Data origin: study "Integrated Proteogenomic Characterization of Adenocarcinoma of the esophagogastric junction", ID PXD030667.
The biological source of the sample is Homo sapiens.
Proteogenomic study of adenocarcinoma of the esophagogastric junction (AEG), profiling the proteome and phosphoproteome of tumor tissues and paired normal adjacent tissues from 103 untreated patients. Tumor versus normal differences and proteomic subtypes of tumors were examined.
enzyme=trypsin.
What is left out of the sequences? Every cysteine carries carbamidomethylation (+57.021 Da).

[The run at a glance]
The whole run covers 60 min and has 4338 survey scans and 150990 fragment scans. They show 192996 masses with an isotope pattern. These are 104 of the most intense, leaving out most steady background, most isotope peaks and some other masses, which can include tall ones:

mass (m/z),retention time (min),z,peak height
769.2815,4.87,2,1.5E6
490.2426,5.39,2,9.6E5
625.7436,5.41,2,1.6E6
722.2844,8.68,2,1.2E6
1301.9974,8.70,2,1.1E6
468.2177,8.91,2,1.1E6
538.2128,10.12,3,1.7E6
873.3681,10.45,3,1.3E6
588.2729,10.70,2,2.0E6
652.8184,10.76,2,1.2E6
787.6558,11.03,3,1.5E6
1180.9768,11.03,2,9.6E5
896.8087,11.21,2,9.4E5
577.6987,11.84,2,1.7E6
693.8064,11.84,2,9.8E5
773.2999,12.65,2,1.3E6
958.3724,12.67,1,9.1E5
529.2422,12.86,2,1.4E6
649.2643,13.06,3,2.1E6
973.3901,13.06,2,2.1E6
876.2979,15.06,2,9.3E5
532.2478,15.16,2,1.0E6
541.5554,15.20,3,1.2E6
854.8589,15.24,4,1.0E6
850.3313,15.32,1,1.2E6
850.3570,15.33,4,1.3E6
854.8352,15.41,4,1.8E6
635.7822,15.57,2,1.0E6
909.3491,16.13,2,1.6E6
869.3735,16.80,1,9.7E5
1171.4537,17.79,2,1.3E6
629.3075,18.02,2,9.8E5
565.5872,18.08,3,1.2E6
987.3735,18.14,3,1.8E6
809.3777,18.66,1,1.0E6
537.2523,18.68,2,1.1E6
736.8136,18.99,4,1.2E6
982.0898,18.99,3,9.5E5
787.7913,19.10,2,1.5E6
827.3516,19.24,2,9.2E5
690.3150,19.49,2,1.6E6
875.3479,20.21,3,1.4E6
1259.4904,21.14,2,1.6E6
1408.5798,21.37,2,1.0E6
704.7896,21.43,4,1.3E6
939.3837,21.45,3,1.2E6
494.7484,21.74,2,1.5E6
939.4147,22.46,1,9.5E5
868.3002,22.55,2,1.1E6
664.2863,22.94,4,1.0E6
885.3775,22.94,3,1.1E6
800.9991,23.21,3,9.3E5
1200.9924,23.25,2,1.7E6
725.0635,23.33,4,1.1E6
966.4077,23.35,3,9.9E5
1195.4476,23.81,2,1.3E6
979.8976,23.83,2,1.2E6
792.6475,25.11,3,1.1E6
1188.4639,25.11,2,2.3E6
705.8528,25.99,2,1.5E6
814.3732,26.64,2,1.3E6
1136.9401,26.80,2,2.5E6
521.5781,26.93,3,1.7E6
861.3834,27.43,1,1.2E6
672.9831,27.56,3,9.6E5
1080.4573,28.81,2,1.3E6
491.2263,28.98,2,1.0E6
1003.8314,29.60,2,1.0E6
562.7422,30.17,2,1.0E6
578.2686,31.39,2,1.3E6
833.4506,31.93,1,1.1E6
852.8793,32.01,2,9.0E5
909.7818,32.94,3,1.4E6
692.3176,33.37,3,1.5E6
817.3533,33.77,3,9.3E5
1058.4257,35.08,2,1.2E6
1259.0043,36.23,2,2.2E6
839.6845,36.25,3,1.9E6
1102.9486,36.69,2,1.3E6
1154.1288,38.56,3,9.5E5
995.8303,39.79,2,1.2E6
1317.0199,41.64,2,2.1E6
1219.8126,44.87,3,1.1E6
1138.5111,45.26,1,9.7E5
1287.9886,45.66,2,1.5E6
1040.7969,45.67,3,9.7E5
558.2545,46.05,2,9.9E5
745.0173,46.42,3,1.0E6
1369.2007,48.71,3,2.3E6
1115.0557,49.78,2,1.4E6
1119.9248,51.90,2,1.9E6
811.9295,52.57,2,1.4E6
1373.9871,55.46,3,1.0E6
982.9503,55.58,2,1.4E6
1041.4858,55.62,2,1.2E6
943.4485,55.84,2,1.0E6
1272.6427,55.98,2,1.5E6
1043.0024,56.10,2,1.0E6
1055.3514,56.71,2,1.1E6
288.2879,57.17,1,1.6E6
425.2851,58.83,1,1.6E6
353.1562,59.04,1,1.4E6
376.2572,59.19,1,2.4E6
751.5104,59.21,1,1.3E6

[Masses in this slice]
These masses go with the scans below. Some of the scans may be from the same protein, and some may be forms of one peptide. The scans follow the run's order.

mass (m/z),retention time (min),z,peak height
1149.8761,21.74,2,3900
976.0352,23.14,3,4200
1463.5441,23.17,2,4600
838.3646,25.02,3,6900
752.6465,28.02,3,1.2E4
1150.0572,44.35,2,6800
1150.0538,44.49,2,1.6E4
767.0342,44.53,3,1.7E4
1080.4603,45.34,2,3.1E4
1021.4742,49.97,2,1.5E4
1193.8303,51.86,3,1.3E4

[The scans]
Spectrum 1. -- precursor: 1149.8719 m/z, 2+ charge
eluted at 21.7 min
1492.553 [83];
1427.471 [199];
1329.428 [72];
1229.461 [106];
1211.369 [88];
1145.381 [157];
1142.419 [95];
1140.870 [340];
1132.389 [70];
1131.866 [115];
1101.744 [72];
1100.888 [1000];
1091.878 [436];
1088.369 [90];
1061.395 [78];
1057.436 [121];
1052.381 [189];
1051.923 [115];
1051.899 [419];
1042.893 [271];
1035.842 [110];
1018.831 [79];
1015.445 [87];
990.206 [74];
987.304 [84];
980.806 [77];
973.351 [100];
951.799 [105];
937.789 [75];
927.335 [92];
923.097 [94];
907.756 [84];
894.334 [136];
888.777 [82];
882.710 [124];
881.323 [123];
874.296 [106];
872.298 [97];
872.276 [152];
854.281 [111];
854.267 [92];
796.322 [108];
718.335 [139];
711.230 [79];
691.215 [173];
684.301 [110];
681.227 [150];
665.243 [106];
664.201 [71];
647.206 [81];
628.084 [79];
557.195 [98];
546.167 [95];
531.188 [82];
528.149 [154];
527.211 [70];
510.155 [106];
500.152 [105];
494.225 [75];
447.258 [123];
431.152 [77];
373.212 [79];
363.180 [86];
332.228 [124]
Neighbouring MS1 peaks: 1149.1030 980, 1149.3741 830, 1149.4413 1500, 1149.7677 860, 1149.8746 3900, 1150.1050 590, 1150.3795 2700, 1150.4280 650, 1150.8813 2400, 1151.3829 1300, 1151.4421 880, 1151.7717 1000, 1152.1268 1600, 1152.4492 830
Candidates, best first:
  EGEDDYYTDGEES[Phospho]S[Phospho]DDGKK - 90%
  EGEDDYYT[Phospho]DGEESS[Phospho]DDGKK - 5%
  EGEDDYYT[Phospho]DGEES[Phospho]SDDGKK - 5%
Same sequence; the site is what is uncertain.
Peak identities under the best match:
332.228 → y3+
447.258 → y4+
1211.369 → y10+
1427.471 → y12+
546.167 → b5+
872.298 → b7+
973.351 → b8+
1088.369 → b9+
1145.381 → b10+
927.335 → y8-H3PO4+
665.243 → y12-H3PO4++
1492.553 → y13-H3PO4+
528.149 → b5-H2O+
691.215 → b6-H2O+
854.281 → b7-H2O+
1100.888 → precursor-H3PO4++
1140.870 → precursor-H2O++

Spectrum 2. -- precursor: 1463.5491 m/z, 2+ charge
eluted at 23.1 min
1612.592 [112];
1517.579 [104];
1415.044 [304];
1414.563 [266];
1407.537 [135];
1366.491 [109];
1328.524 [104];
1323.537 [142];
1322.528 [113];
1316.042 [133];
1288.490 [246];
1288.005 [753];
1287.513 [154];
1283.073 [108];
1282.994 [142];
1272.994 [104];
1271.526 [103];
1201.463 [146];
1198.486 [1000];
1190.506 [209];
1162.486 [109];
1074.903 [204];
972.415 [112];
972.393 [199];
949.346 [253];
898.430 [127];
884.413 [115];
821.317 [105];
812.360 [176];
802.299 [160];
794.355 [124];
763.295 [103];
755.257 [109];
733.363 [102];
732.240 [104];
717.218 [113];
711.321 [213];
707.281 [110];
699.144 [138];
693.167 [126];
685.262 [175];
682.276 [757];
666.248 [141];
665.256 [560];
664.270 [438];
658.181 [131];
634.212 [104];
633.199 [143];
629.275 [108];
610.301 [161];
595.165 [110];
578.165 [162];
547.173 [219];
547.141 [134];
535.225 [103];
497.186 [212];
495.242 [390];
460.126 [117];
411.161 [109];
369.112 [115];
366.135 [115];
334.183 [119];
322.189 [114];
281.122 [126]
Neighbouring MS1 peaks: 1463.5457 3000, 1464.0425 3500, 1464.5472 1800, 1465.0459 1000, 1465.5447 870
Candidates, best first:
  NAS[Phospho]PNSEPCSSDSVSEPECTTDSSSSK - 70%
  NASPNS[Phospho]EPCSSDSVSEPECTTDSSSSK - 10%
Same sequence; the site is what is uncertain.
Peak identities under the best match:
495.242 → y5+
711.321 → y7+
812.360 → y8+
972.393 → y9+
1198.486 → y11+
1414.563 → y13+
1287.513 → y24++
794.355 → y8-H2O+
633.199 → b6-H2O+
682.276 → b7-H3PO4+
634.212 → int PCSSDS
685.262 → int PNSEPC

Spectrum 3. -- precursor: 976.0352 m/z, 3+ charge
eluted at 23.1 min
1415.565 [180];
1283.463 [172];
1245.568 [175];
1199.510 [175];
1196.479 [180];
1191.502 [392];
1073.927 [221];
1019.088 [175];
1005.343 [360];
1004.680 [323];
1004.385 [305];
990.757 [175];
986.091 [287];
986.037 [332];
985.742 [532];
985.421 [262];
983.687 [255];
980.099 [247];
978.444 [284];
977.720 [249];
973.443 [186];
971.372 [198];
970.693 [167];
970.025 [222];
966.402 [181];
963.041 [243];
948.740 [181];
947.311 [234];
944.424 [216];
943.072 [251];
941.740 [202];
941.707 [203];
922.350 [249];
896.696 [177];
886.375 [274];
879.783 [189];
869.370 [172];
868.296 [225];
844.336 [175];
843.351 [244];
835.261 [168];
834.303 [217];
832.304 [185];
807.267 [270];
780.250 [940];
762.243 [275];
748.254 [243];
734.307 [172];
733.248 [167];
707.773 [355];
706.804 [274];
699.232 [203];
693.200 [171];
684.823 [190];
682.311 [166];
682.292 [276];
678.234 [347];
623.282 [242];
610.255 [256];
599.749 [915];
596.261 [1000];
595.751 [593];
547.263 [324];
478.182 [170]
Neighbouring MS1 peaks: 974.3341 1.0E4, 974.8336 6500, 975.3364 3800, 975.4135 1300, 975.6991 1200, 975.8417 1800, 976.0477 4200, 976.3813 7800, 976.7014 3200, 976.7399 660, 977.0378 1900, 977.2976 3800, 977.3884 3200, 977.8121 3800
Candidates, best first:
  NAS[Phospho]PNSEPCSSDSVSEPECTTDSSSSK - 50%
  NASPNS[Phospho]EPCSSDSVSEPECTTDSSSSK - 5%
Same sequence; the site is what is uncertain.
Peak identities under the best match:
599.749 → y11++
707.773 → y13++
1073.927 → y20++
780.250 → b7+
478.182 → y9-NH3++
682.292 → b7-H3PO4+
762.243 → b7-H2O+
970.025 → precursor-H2O+++

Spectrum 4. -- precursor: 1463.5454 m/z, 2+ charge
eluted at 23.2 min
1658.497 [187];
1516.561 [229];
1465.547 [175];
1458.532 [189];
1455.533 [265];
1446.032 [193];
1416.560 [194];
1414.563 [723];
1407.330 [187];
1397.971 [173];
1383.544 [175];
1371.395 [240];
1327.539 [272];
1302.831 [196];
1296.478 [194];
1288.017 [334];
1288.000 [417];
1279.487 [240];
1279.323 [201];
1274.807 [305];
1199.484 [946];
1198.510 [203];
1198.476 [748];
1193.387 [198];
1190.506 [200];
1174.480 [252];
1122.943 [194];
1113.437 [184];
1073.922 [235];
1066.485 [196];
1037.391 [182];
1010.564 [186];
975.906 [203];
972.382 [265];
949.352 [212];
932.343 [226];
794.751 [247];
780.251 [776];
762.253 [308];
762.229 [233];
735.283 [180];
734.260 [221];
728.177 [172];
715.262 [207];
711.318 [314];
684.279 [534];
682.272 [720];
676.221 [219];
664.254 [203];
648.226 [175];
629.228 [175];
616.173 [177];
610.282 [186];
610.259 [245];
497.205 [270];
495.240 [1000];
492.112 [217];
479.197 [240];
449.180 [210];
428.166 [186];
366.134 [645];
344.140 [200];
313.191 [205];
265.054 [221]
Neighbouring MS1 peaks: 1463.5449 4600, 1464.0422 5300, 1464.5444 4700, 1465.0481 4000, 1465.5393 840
Candidates, best first:
  NAS[Phospho]PNSEPCSSDSVSEPECTTDSSSSK - 60%
  NASPNS[Phospho]EPCSSDSVSEPECTTDSSSSK - 30%
Same sequence; the site is what is uncertain.
Peak identities under the best match:
495.240 → y5+
610.259 → y6+
711.318 → y7+
972.382 → y9+
1198.476 → y11+
1327.539 → y12+
1414.563 → y13+
1073.922 → y20++
780.251 → b7+
682.272 → b7-H3PO4+
762.253 → b7-H2O+
1113.437 → b11-H3PO4+
1193.387 → b11-H2O+
1199.484 → y11+ M+1

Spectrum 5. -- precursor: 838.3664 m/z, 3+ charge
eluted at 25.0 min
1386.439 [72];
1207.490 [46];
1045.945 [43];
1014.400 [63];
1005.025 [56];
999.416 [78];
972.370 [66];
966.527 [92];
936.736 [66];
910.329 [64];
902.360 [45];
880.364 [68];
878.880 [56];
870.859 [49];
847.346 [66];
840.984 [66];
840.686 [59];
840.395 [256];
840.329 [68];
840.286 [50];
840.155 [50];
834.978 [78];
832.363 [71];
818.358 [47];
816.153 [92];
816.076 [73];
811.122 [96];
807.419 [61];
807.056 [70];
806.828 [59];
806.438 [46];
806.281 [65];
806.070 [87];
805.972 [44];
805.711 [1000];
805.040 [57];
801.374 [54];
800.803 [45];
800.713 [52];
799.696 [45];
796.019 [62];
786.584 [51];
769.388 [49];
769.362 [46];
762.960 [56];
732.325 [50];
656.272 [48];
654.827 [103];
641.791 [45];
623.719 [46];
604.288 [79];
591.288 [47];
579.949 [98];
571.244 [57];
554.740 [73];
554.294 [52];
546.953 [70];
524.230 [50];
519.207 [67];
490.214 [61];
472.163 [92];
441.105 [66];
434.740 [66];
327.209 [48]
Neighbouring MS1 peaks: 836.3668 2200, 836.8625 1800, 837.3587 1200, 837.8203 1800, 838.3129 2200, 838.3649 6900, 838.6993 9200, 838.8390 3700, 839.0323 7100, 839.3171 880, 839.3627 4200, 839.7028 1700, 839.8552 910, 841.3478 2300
Candidates, best first:
  AVRPEVNTVASS[Phospho]DEVCDGDREK - 30%
  AVRPEVNTVAS[Phospho]SDEVCDGDREK - 25%
Same sequence; the site is what is uncertain.
Peak identities under the best match:
327.209 → b3+
966.527 → b9+
972.370 → y17-NH3++
554.294 → b11-NH3++
654.827 → b13-H3PO4++
805.711 → precursor-H3PO4+++
832.363 → precursor-H2O+++
441.105 → int ASS[Phospho]D

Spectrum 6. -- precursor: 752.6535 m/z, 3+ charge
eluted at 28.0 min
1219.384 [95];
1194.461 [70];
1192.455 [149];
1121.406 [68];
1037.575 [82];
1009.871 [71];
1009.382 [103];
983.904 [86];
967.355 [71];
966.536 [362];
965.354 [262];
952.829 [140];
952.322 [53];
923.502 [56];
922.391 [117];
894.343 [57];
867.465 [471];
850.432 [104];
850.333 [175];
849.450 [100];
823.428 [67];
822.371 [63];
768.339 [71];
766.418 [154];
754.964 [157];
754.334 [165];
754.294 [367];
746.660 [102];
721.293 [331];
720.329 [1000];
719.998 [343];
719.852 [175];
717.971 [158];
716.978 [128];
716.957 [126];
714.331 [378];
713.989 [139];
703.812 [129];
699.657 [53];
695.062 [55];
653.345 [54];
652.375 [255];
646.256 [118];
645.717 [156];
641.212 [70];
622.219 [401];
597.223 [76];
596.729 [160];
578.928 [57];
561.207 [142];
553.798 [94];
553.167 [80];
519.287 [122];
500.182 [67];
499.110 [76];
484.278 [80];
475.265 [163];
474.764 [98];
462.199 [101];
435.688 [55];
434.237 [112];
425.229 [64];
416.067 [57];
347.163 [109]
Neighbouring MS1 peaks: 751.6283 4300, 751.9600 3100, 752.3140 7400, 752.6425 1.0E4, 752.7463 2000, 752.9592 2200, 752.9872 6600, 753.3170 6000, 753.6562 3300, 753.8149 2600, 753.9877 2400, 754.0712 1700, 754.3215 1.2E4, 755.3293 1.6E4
Candidates, best first:
  AVRPEVNTVAS[Phospho]SDEVCDGDR - 75%
  AVRPEVNTVASS[Phospho]DEVCDGDR - 25%
Same sequence; the site is what is uncertain.
Peak identities under the best match:
347.163 → y3+
462.199 → y4+
622.219 → y5+
721.293 → y6+
850.333 → y7+
965.354 → y8+
1219.384 → y10+
645.717 → y11++
652.375 → b6+
766.418 → b7+
867.465 → b8+
434.237 → b8++
966.536 → b9+
1037.575 → b10+
519.287 → b10++
703.812 → b13++
768.339 → b14++
983.904 → b18++
1121.406 → y10-H3PO4+
561.207 → y10-H3PO4++
1192.455 → y11-H3PO4+
596.729 → y11-H3PO4++
646.256 → y12-H3PO4++
849.450 → b8-H2O+
850.432 → b8-NH3+
425.229 → b8-H2O++
474.764 → b9-H2O++
475.265 → b9-NH3++
553.798 → b11-H3PO4++
719.998 → precursor-H3PO4+++
746.660 → precursor-H2O+++

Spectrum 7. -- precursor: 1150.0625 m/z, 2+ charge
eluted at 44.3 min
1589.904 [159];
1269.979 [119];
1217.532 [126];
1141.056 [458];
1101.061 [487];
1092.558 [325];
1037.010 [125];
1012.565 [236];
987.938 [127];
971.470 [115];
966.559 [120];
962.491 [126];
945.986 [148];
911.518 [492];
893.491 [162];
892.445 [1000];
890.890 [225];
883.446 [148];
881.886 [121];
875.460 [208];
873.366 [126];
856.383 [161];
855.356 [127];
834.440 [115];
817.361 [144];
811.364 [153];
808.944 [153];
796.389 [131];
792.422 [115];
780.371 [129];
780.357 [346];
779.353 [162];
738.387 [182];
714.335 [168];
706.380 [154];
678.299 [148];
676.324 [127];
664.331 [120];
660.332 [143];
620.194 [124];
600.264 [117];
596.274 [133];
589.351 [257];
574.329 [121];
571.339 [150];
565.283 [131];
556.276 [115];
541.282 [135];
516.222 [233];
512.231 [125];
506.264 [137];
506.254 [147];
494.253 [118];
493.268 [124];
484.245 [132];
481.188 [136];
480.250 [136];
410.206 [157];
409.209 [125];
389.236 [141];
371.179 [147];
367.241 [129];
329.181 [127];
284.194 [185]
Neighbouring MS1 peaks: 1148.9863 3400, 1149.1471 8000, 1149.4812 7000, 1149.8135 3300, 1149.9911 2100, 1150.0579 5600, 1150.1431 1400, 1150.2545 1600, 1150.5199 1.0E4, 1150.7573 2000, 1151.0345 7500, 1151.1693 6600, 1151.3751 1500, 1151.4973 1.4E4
Candidates, best first:
  EKEEPPS[Phospho]PIEATPPQSLLEK - 85%
Peak identities:
389.236 → y3+
589.351 → y5+
911.518 → y8+
1012.565 → y9+
892.445 → y16++
516.222 → b4+
571.339 → y5-H2O+
883.446 → y16-H2O++
779.353 → b7-H3PO4+
890.890 → b16-NH3++
1101.061 → precursor-H3PO4++
1141.056 → precursor-H2O++
329.181 → int QSL

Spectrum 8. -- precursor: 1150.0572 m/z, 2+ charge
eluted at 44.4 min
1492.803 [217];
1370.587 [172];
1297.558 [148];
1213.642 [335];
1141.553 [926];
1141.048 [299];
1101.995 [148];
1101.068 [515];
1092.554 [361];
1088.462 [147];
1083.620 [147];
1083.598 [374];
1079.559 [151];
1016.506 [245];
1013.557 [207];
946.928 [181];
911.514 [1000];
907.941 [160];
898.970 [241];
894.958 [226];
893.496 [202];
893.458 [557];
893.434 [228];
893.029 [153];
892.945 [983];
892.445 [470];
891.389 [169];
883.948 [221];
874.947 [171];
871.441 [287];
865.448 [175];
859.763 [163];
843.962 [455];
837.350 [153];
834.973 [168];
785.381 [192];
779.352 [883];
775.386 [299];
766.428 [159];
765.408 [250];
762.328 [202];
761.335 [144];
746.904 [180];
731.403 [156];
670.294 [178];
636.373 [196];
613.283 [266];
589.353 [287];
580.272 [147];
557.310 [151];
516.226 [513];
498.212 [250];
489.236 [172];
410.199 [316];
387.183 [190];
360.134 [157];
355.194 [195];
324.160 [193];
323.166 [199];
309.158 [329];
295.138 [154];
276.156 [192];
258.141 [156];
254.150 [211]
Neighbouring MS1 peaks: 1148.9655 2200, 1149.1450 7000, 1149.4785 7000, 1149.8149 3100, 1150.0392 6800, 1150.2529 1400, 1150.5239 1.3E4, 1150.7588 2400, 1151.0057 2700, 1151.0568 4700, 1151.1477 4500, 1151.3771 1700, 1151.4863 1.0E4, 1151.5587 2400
The same precursor as scan 7 and at about the same time. Shared peaks include that scan's b4+, y5+, y8+ and y16++.
Candidates, best first:
  EKEEPPS[Phospho]PIEATPPQSLLEK - 90%
Peak identities:
276.156 → y2+
589.353 → y5+
911.514 → y8+
1083.598 → y10+
892.445 → y16++
258.141 → b2+
387.183 → b3+
516.226 → b4+
613.283 → b5+
893.496 → y8-H2O+
498.212 → b4-H2O+
779.352 → b7-H3PO4+
1370.587 → b12-H2O+
946.928 → b17-H2O++
1101.068 → precursor-H3PO4++
1141.048 → precursor-H2O++
1141.553 → precursor-NH3++
410.199 → int PPQS
892.945 → y16++ M+1

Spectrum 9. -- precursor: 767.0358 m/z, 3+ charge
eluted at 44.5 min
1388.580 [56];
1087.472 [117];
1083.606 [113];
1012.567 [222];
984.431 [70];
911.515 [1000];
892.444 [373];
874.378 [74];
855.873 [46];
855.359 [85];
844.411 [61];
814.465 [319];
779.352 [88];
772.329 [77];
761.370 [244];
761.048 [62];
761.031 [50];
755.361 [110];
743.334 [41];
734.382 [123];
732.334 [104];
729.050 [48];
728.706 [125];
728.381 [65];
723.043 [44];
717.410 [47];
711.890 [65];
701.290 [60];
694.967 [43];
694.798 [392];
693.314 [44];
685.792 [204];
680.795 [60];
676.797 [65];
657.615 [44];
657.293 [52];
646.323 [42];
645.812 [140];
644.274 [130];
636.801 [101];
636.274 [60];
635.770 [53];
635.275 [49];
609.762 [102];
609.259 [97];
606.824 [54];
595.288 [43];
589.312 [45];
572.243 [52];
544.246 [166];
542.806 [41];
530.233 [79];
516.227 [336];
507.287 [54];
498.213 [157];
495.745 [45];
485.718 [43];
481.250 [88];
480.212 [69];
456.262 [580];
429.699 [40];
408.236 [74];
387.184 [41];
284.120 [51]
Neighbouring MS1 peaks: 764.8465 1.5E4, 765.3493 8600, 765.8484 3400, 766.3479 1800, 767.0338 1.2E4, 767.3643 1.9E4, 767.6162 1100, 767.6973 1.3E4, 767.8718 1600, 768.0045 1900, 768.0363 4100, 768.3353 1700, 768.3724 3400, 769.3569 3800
The same neutral mass as scan 8, at another charge and at about the same time. Recurring here: that scan's b3+, b4+, y8+, y10+ and y16++.
Candidates, best first:
  EKEEPPS[Phospho]PIEATPPQSLLEK - 99%
Peak identities:
717.410 → y6+
814.465 → y7+
911.515 → y8+
456.262 → y8++
1012.567 → y9+
1083.606 → y10+
606.824 → y11++
711.890 → y13++
892.444 → y16++
387.184 → b3+
516.227 → b4+
1087.472 → b9+
544.246 → b9++
644.274 → b11++
1388.580 → b12+
694.798 → b12++
743.334 → b13++
855.873 → b15++
498.213 → b4-H2O+
693.314 → b6-NH3+
779.352 → b7-H3PO4+
595.288 → b11-H3PO4++
635.275 → b11-H2O++
635.770 → b11-NH3++
645.812 → b12-H3PO4++
685.792 → b12-H2O++
734.382 → precursor-H3PO4+++
761.031 → precursor-H2O+++
761.370 → precursor-NH3+++
572.243 → int PPS[Phospho]PI
701.290 → int PPS[Phospho]PIE
636.274 → b11-NH3++ M+1

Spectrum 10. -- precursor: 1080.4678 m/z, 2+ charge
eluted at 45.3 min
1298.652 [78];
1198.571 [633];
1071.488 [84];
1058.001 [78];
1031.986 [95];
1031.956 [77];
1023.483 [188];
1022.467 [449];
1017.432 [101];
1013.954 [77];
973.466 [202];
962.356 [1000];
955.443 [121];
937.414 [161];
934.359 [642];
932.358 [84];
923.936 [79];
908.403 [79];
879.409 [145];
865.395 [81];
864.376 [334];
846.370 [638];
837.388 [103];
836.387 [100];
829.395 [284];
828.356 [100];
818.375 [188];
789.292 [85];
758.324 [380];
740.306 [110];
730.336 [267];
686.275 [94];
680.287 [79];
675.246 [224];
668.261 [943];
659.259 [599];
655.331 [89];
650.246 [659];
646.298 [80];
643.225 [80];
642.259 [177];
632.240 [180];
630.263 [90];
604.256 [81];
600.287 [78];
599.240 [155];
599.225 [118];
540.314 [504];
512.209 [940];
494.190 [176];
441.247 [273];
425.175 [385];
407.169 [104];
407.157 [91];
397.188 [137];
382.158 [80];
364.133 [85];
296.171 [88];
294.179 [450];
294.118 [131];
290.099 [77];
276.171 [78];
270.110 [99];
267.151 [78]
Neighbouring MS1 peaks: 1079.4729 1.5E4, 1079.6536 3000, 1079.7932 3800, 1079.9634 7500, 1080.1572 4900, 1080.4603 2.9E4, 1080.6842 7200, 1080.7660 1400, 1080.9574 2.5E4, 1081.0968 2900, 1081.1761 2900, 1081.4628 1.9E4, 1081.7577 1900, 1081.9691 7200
Candidates, best first:
  [Acetyl]-ASSHSSS[Phospho]PVPQGSSSDVFFK - 98%
Peak identities:
294.179 → y2+
441.247 → y3+
540.314 → y4+
655.331 → y5+
829.395 → y7+
973.466 → y9+
1198.571 → y11+
425.175 → b4+
512.209 → b5+
599.240 → b6+
962.356 → b9+
276.171 → y2-H2O+
955.443 → y9-H2O+
270.110 → b3-H2O+
407.169 → b4-H2O+
494.190 → b5-H2O+
668.261 → b7-H3PO4+
864.376 → b9-H3PO4+
934.359 → a9+
290.099 → int SSD

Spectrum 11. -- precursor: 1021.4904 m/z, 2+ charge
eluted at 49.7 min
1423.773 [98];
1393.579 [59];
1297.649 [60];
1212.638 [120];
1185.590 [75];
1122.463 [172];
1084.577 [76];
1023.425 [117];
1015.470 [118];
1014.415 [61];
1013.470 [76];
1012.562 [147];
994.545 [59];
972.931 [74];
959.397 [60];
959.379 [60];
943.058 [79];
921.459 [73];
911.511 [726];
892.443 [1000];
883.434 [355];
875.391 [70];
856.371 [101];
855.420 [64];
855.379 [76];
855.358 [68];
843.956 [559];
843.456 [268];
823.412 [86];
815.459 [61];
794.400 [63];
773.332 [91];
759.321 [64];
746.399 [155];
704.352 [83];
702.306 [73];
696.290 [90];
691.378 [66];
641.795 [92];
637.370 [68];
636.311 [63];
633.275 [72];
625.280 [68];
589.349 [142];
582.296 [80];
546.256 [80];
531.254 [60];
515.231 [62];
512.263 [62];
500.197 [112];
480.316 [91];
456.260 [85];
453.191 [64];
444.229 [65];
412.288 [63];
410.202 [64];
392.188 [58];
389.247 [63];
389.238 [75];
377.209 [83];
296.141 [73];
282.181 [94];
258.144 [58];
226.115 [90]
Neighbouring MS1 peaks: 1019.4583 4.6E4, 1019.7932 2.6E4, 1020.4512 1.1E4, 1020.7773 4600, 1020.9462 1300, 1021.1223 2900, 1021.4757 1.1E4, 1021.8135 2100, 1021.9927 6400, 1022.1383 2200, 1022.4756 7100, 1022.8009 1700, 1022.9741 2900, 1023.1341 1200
Relative to scan 9, this peptide measures about 257.12 Da lighter. The peaks in common include that scan's y8+, y9+ and y16++.
Candidates, best first:
  EEPPS[Phospho]PIEATPPQSLLEK - 90%
Peak identities:
389.238 → y3+
589.349 → y5+
911.511 → y8+
1012.562 → y9+
1212.638 → y11+
892.443 → y16++
453.191 → b4+
959.379 → b8+
258.144 → y2-H2O+
994.545 → y9-H2O+
746.399 → y14-H3PO4++
843.456 → y16-H3PO4++
883.434 → y16-H2O++
226.115 → int PQ
410.202 → int PPQS

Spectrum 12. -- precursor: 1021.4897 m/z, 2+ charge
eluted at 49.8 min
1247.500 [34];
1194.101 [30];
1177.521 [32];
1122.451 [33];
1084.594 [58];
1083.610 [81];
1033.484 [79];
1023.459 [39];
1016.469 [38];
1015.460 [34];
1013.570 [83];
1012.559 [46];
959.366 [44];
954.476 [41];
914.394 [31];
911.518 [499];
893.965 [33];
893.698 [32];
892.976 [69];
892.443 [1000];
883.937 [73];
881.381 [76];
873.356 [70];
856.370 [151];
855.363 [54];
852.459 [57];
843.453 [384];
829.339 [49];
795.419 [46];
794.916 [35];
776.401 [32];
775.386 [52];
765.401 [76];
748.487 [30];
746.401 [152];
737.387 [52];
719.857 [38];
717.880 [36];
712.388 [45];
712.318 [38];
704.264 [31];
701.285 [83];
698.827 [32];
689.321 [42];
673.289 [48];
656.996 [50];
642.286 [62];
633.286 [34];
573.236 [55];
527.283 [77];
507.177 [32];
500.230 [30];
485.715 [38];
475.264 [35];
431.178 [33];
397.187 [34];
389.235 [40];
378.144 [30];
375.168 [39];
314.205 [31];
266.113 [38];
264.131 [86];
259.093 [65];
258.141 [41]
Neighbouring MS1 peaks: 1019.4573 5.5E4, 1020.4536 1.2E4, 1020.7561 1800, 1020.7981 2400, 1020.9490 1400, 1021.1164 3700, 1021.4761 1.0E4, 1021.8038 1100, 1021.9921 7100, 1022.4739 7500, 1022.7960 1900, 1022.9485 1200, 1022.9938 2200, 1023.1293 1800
The same precursor as scan 11 and at about the same time. Shared peaks include scan 11's b8+, y3+, y8+, y9+ and y16++.
Candidates, best first:
  EEPPS[Phospho]PIEATPPQSLLEK - 90%
Peak identities:
389.235 → y3+
911.518 → y8+
1012.559 → y9+
1083.610 → y10+
892.443 → y16++
259.093 → b2+
959.366 → b8+
258.141 → y2-H2O+
746.401 → y14-H3PO4++
843.453 → y16-H3PO4++
883.937 → y16-NH3++
1033.484 → b10-H3PO4+
314.205 → int SLL
701.285 → int PPS[Phospho]PIE

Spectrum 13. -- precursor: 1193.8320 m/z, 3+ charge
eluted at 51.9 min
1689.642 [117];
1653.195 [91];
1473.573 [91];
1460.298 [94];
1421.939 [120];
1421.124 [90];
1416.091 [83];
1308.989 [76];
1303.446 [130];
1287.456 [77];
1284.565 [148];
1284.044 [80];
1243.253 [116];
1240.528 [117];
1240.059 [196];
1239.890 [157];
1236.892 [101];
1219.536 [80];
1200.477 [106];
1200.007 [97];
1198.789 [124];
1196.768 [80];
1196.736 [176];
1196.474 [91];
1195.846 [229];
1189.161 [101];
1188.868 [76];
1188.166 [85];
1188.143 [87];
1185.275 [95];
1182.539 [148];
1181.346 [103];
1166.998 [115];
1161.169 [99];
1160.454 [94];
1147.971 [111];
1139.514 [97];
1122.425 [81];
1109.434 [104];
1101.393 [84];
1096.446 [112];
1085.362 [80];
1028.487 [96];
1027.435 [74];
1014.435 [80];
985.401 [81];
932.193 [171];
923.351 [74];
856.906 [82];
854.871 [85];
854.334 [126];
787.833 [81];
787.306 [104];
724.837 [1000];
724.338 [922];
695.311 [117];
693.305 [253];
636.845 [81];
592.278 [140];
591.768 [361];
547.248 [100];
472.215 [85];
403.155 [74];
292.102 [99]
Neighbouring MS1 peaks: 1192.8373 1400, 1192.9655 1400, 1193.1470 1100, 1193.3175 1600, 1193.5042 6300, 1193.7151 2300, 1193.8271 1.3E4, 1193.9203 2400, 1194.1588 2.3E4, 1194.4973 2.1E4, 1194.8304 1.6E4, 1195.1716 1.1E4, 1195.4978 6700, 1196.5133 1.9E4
Candidates, best first:
  QASTGS[Phospho]ELCSPSPGSGSFGEEPPAPQYTGPFCGR - 25%
  QAS[Phospho]TGSELCSPSPGSGSFGEEPPAPQYTGPFCGR - 25%
  QAST[Phospho]GSELCSPSPGSGSFGEEPPAPQYTGPFCGR - 10%
Same sequence; the site is what is uncertain.
Peak identities under the best match:
693.305 → y6+
1182.539 → y10+
591.768 → y10++
724.338 → y13++
1240.059 → y24++
854.334 → b8+
1101.393 → b10+
1139.514 → y22-NH3++
1284.565 → b13-H3PO4+
1161.169 → precursor-H3PO4+++
1188.166 → precursor-NH3+++
547.248 → int PQYTG
724.837 → y13++ M+1

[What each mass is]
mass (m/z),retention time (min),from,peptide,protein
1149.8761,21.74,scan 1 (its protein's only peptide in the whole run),EGEDDYYTDGEES[Phospho]S[Phospho]DDGKK (site uncertain),CFAP97 (rests on one peptide)
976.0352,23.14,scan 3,NAS[Phospho]PNSEPCSSDSVSEPECTTDSSSSK (uncertain),"VPS54, if the peptide is right"
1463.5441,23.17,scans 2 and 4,NAS[Phospho]PNSEPCSSDSVSEPECTTDSSSSK (site uncertain),VPS54
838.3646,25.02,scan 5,AVRPEVNTVASS[Phospho]DEVCDGDREK (only a guess),"PHF2, if the peptide is right"
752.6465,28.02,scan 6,AVRPEVNTVAS[Phospho]SDEVCDGDR (site uncertain),PHF2
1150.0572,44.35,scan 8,EKEEPPS[Phospho]PIEATPPQSLLEK,PHF2
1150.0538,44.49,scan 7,EKEEPPS[Phospho]PIEATPPQSLLEK,PHF2
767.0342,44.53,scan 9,EKEEPPS[Phospho]PIEATPPQSLLEK,PHF2
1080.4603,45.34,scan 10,[Acetyl]-ASSHSSS[Phospho]PVPQGSSSDVFFK,VPS54
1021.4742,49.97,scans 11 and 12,EEPPS[Phospho]PIEATPPQSLLEK,PHF2
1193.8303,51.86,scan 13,QASTGS[Phospho]ELCSPSPGSGSFGEEPPAPQYTGPFCGR (only a guess),"SASH3, if the peptide is right"

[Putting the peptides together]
- Scans 2, 4 and 10: 2 peptides of Vacuolar protein sorting-associated protein 54 (VPS54, Q9P1Q0). These scans cover residues 2-21 and 539-565 of its 977 residues. Scan 3 may belong here too.
- Scans 6, 7, 8, 9, 11 and 12: 3 peptides of Lysine-specific demethylase PHF2 (PHF2, O75151). These scans cover residues 448-487 of its 1096 residues. Scan 5 may belong here too.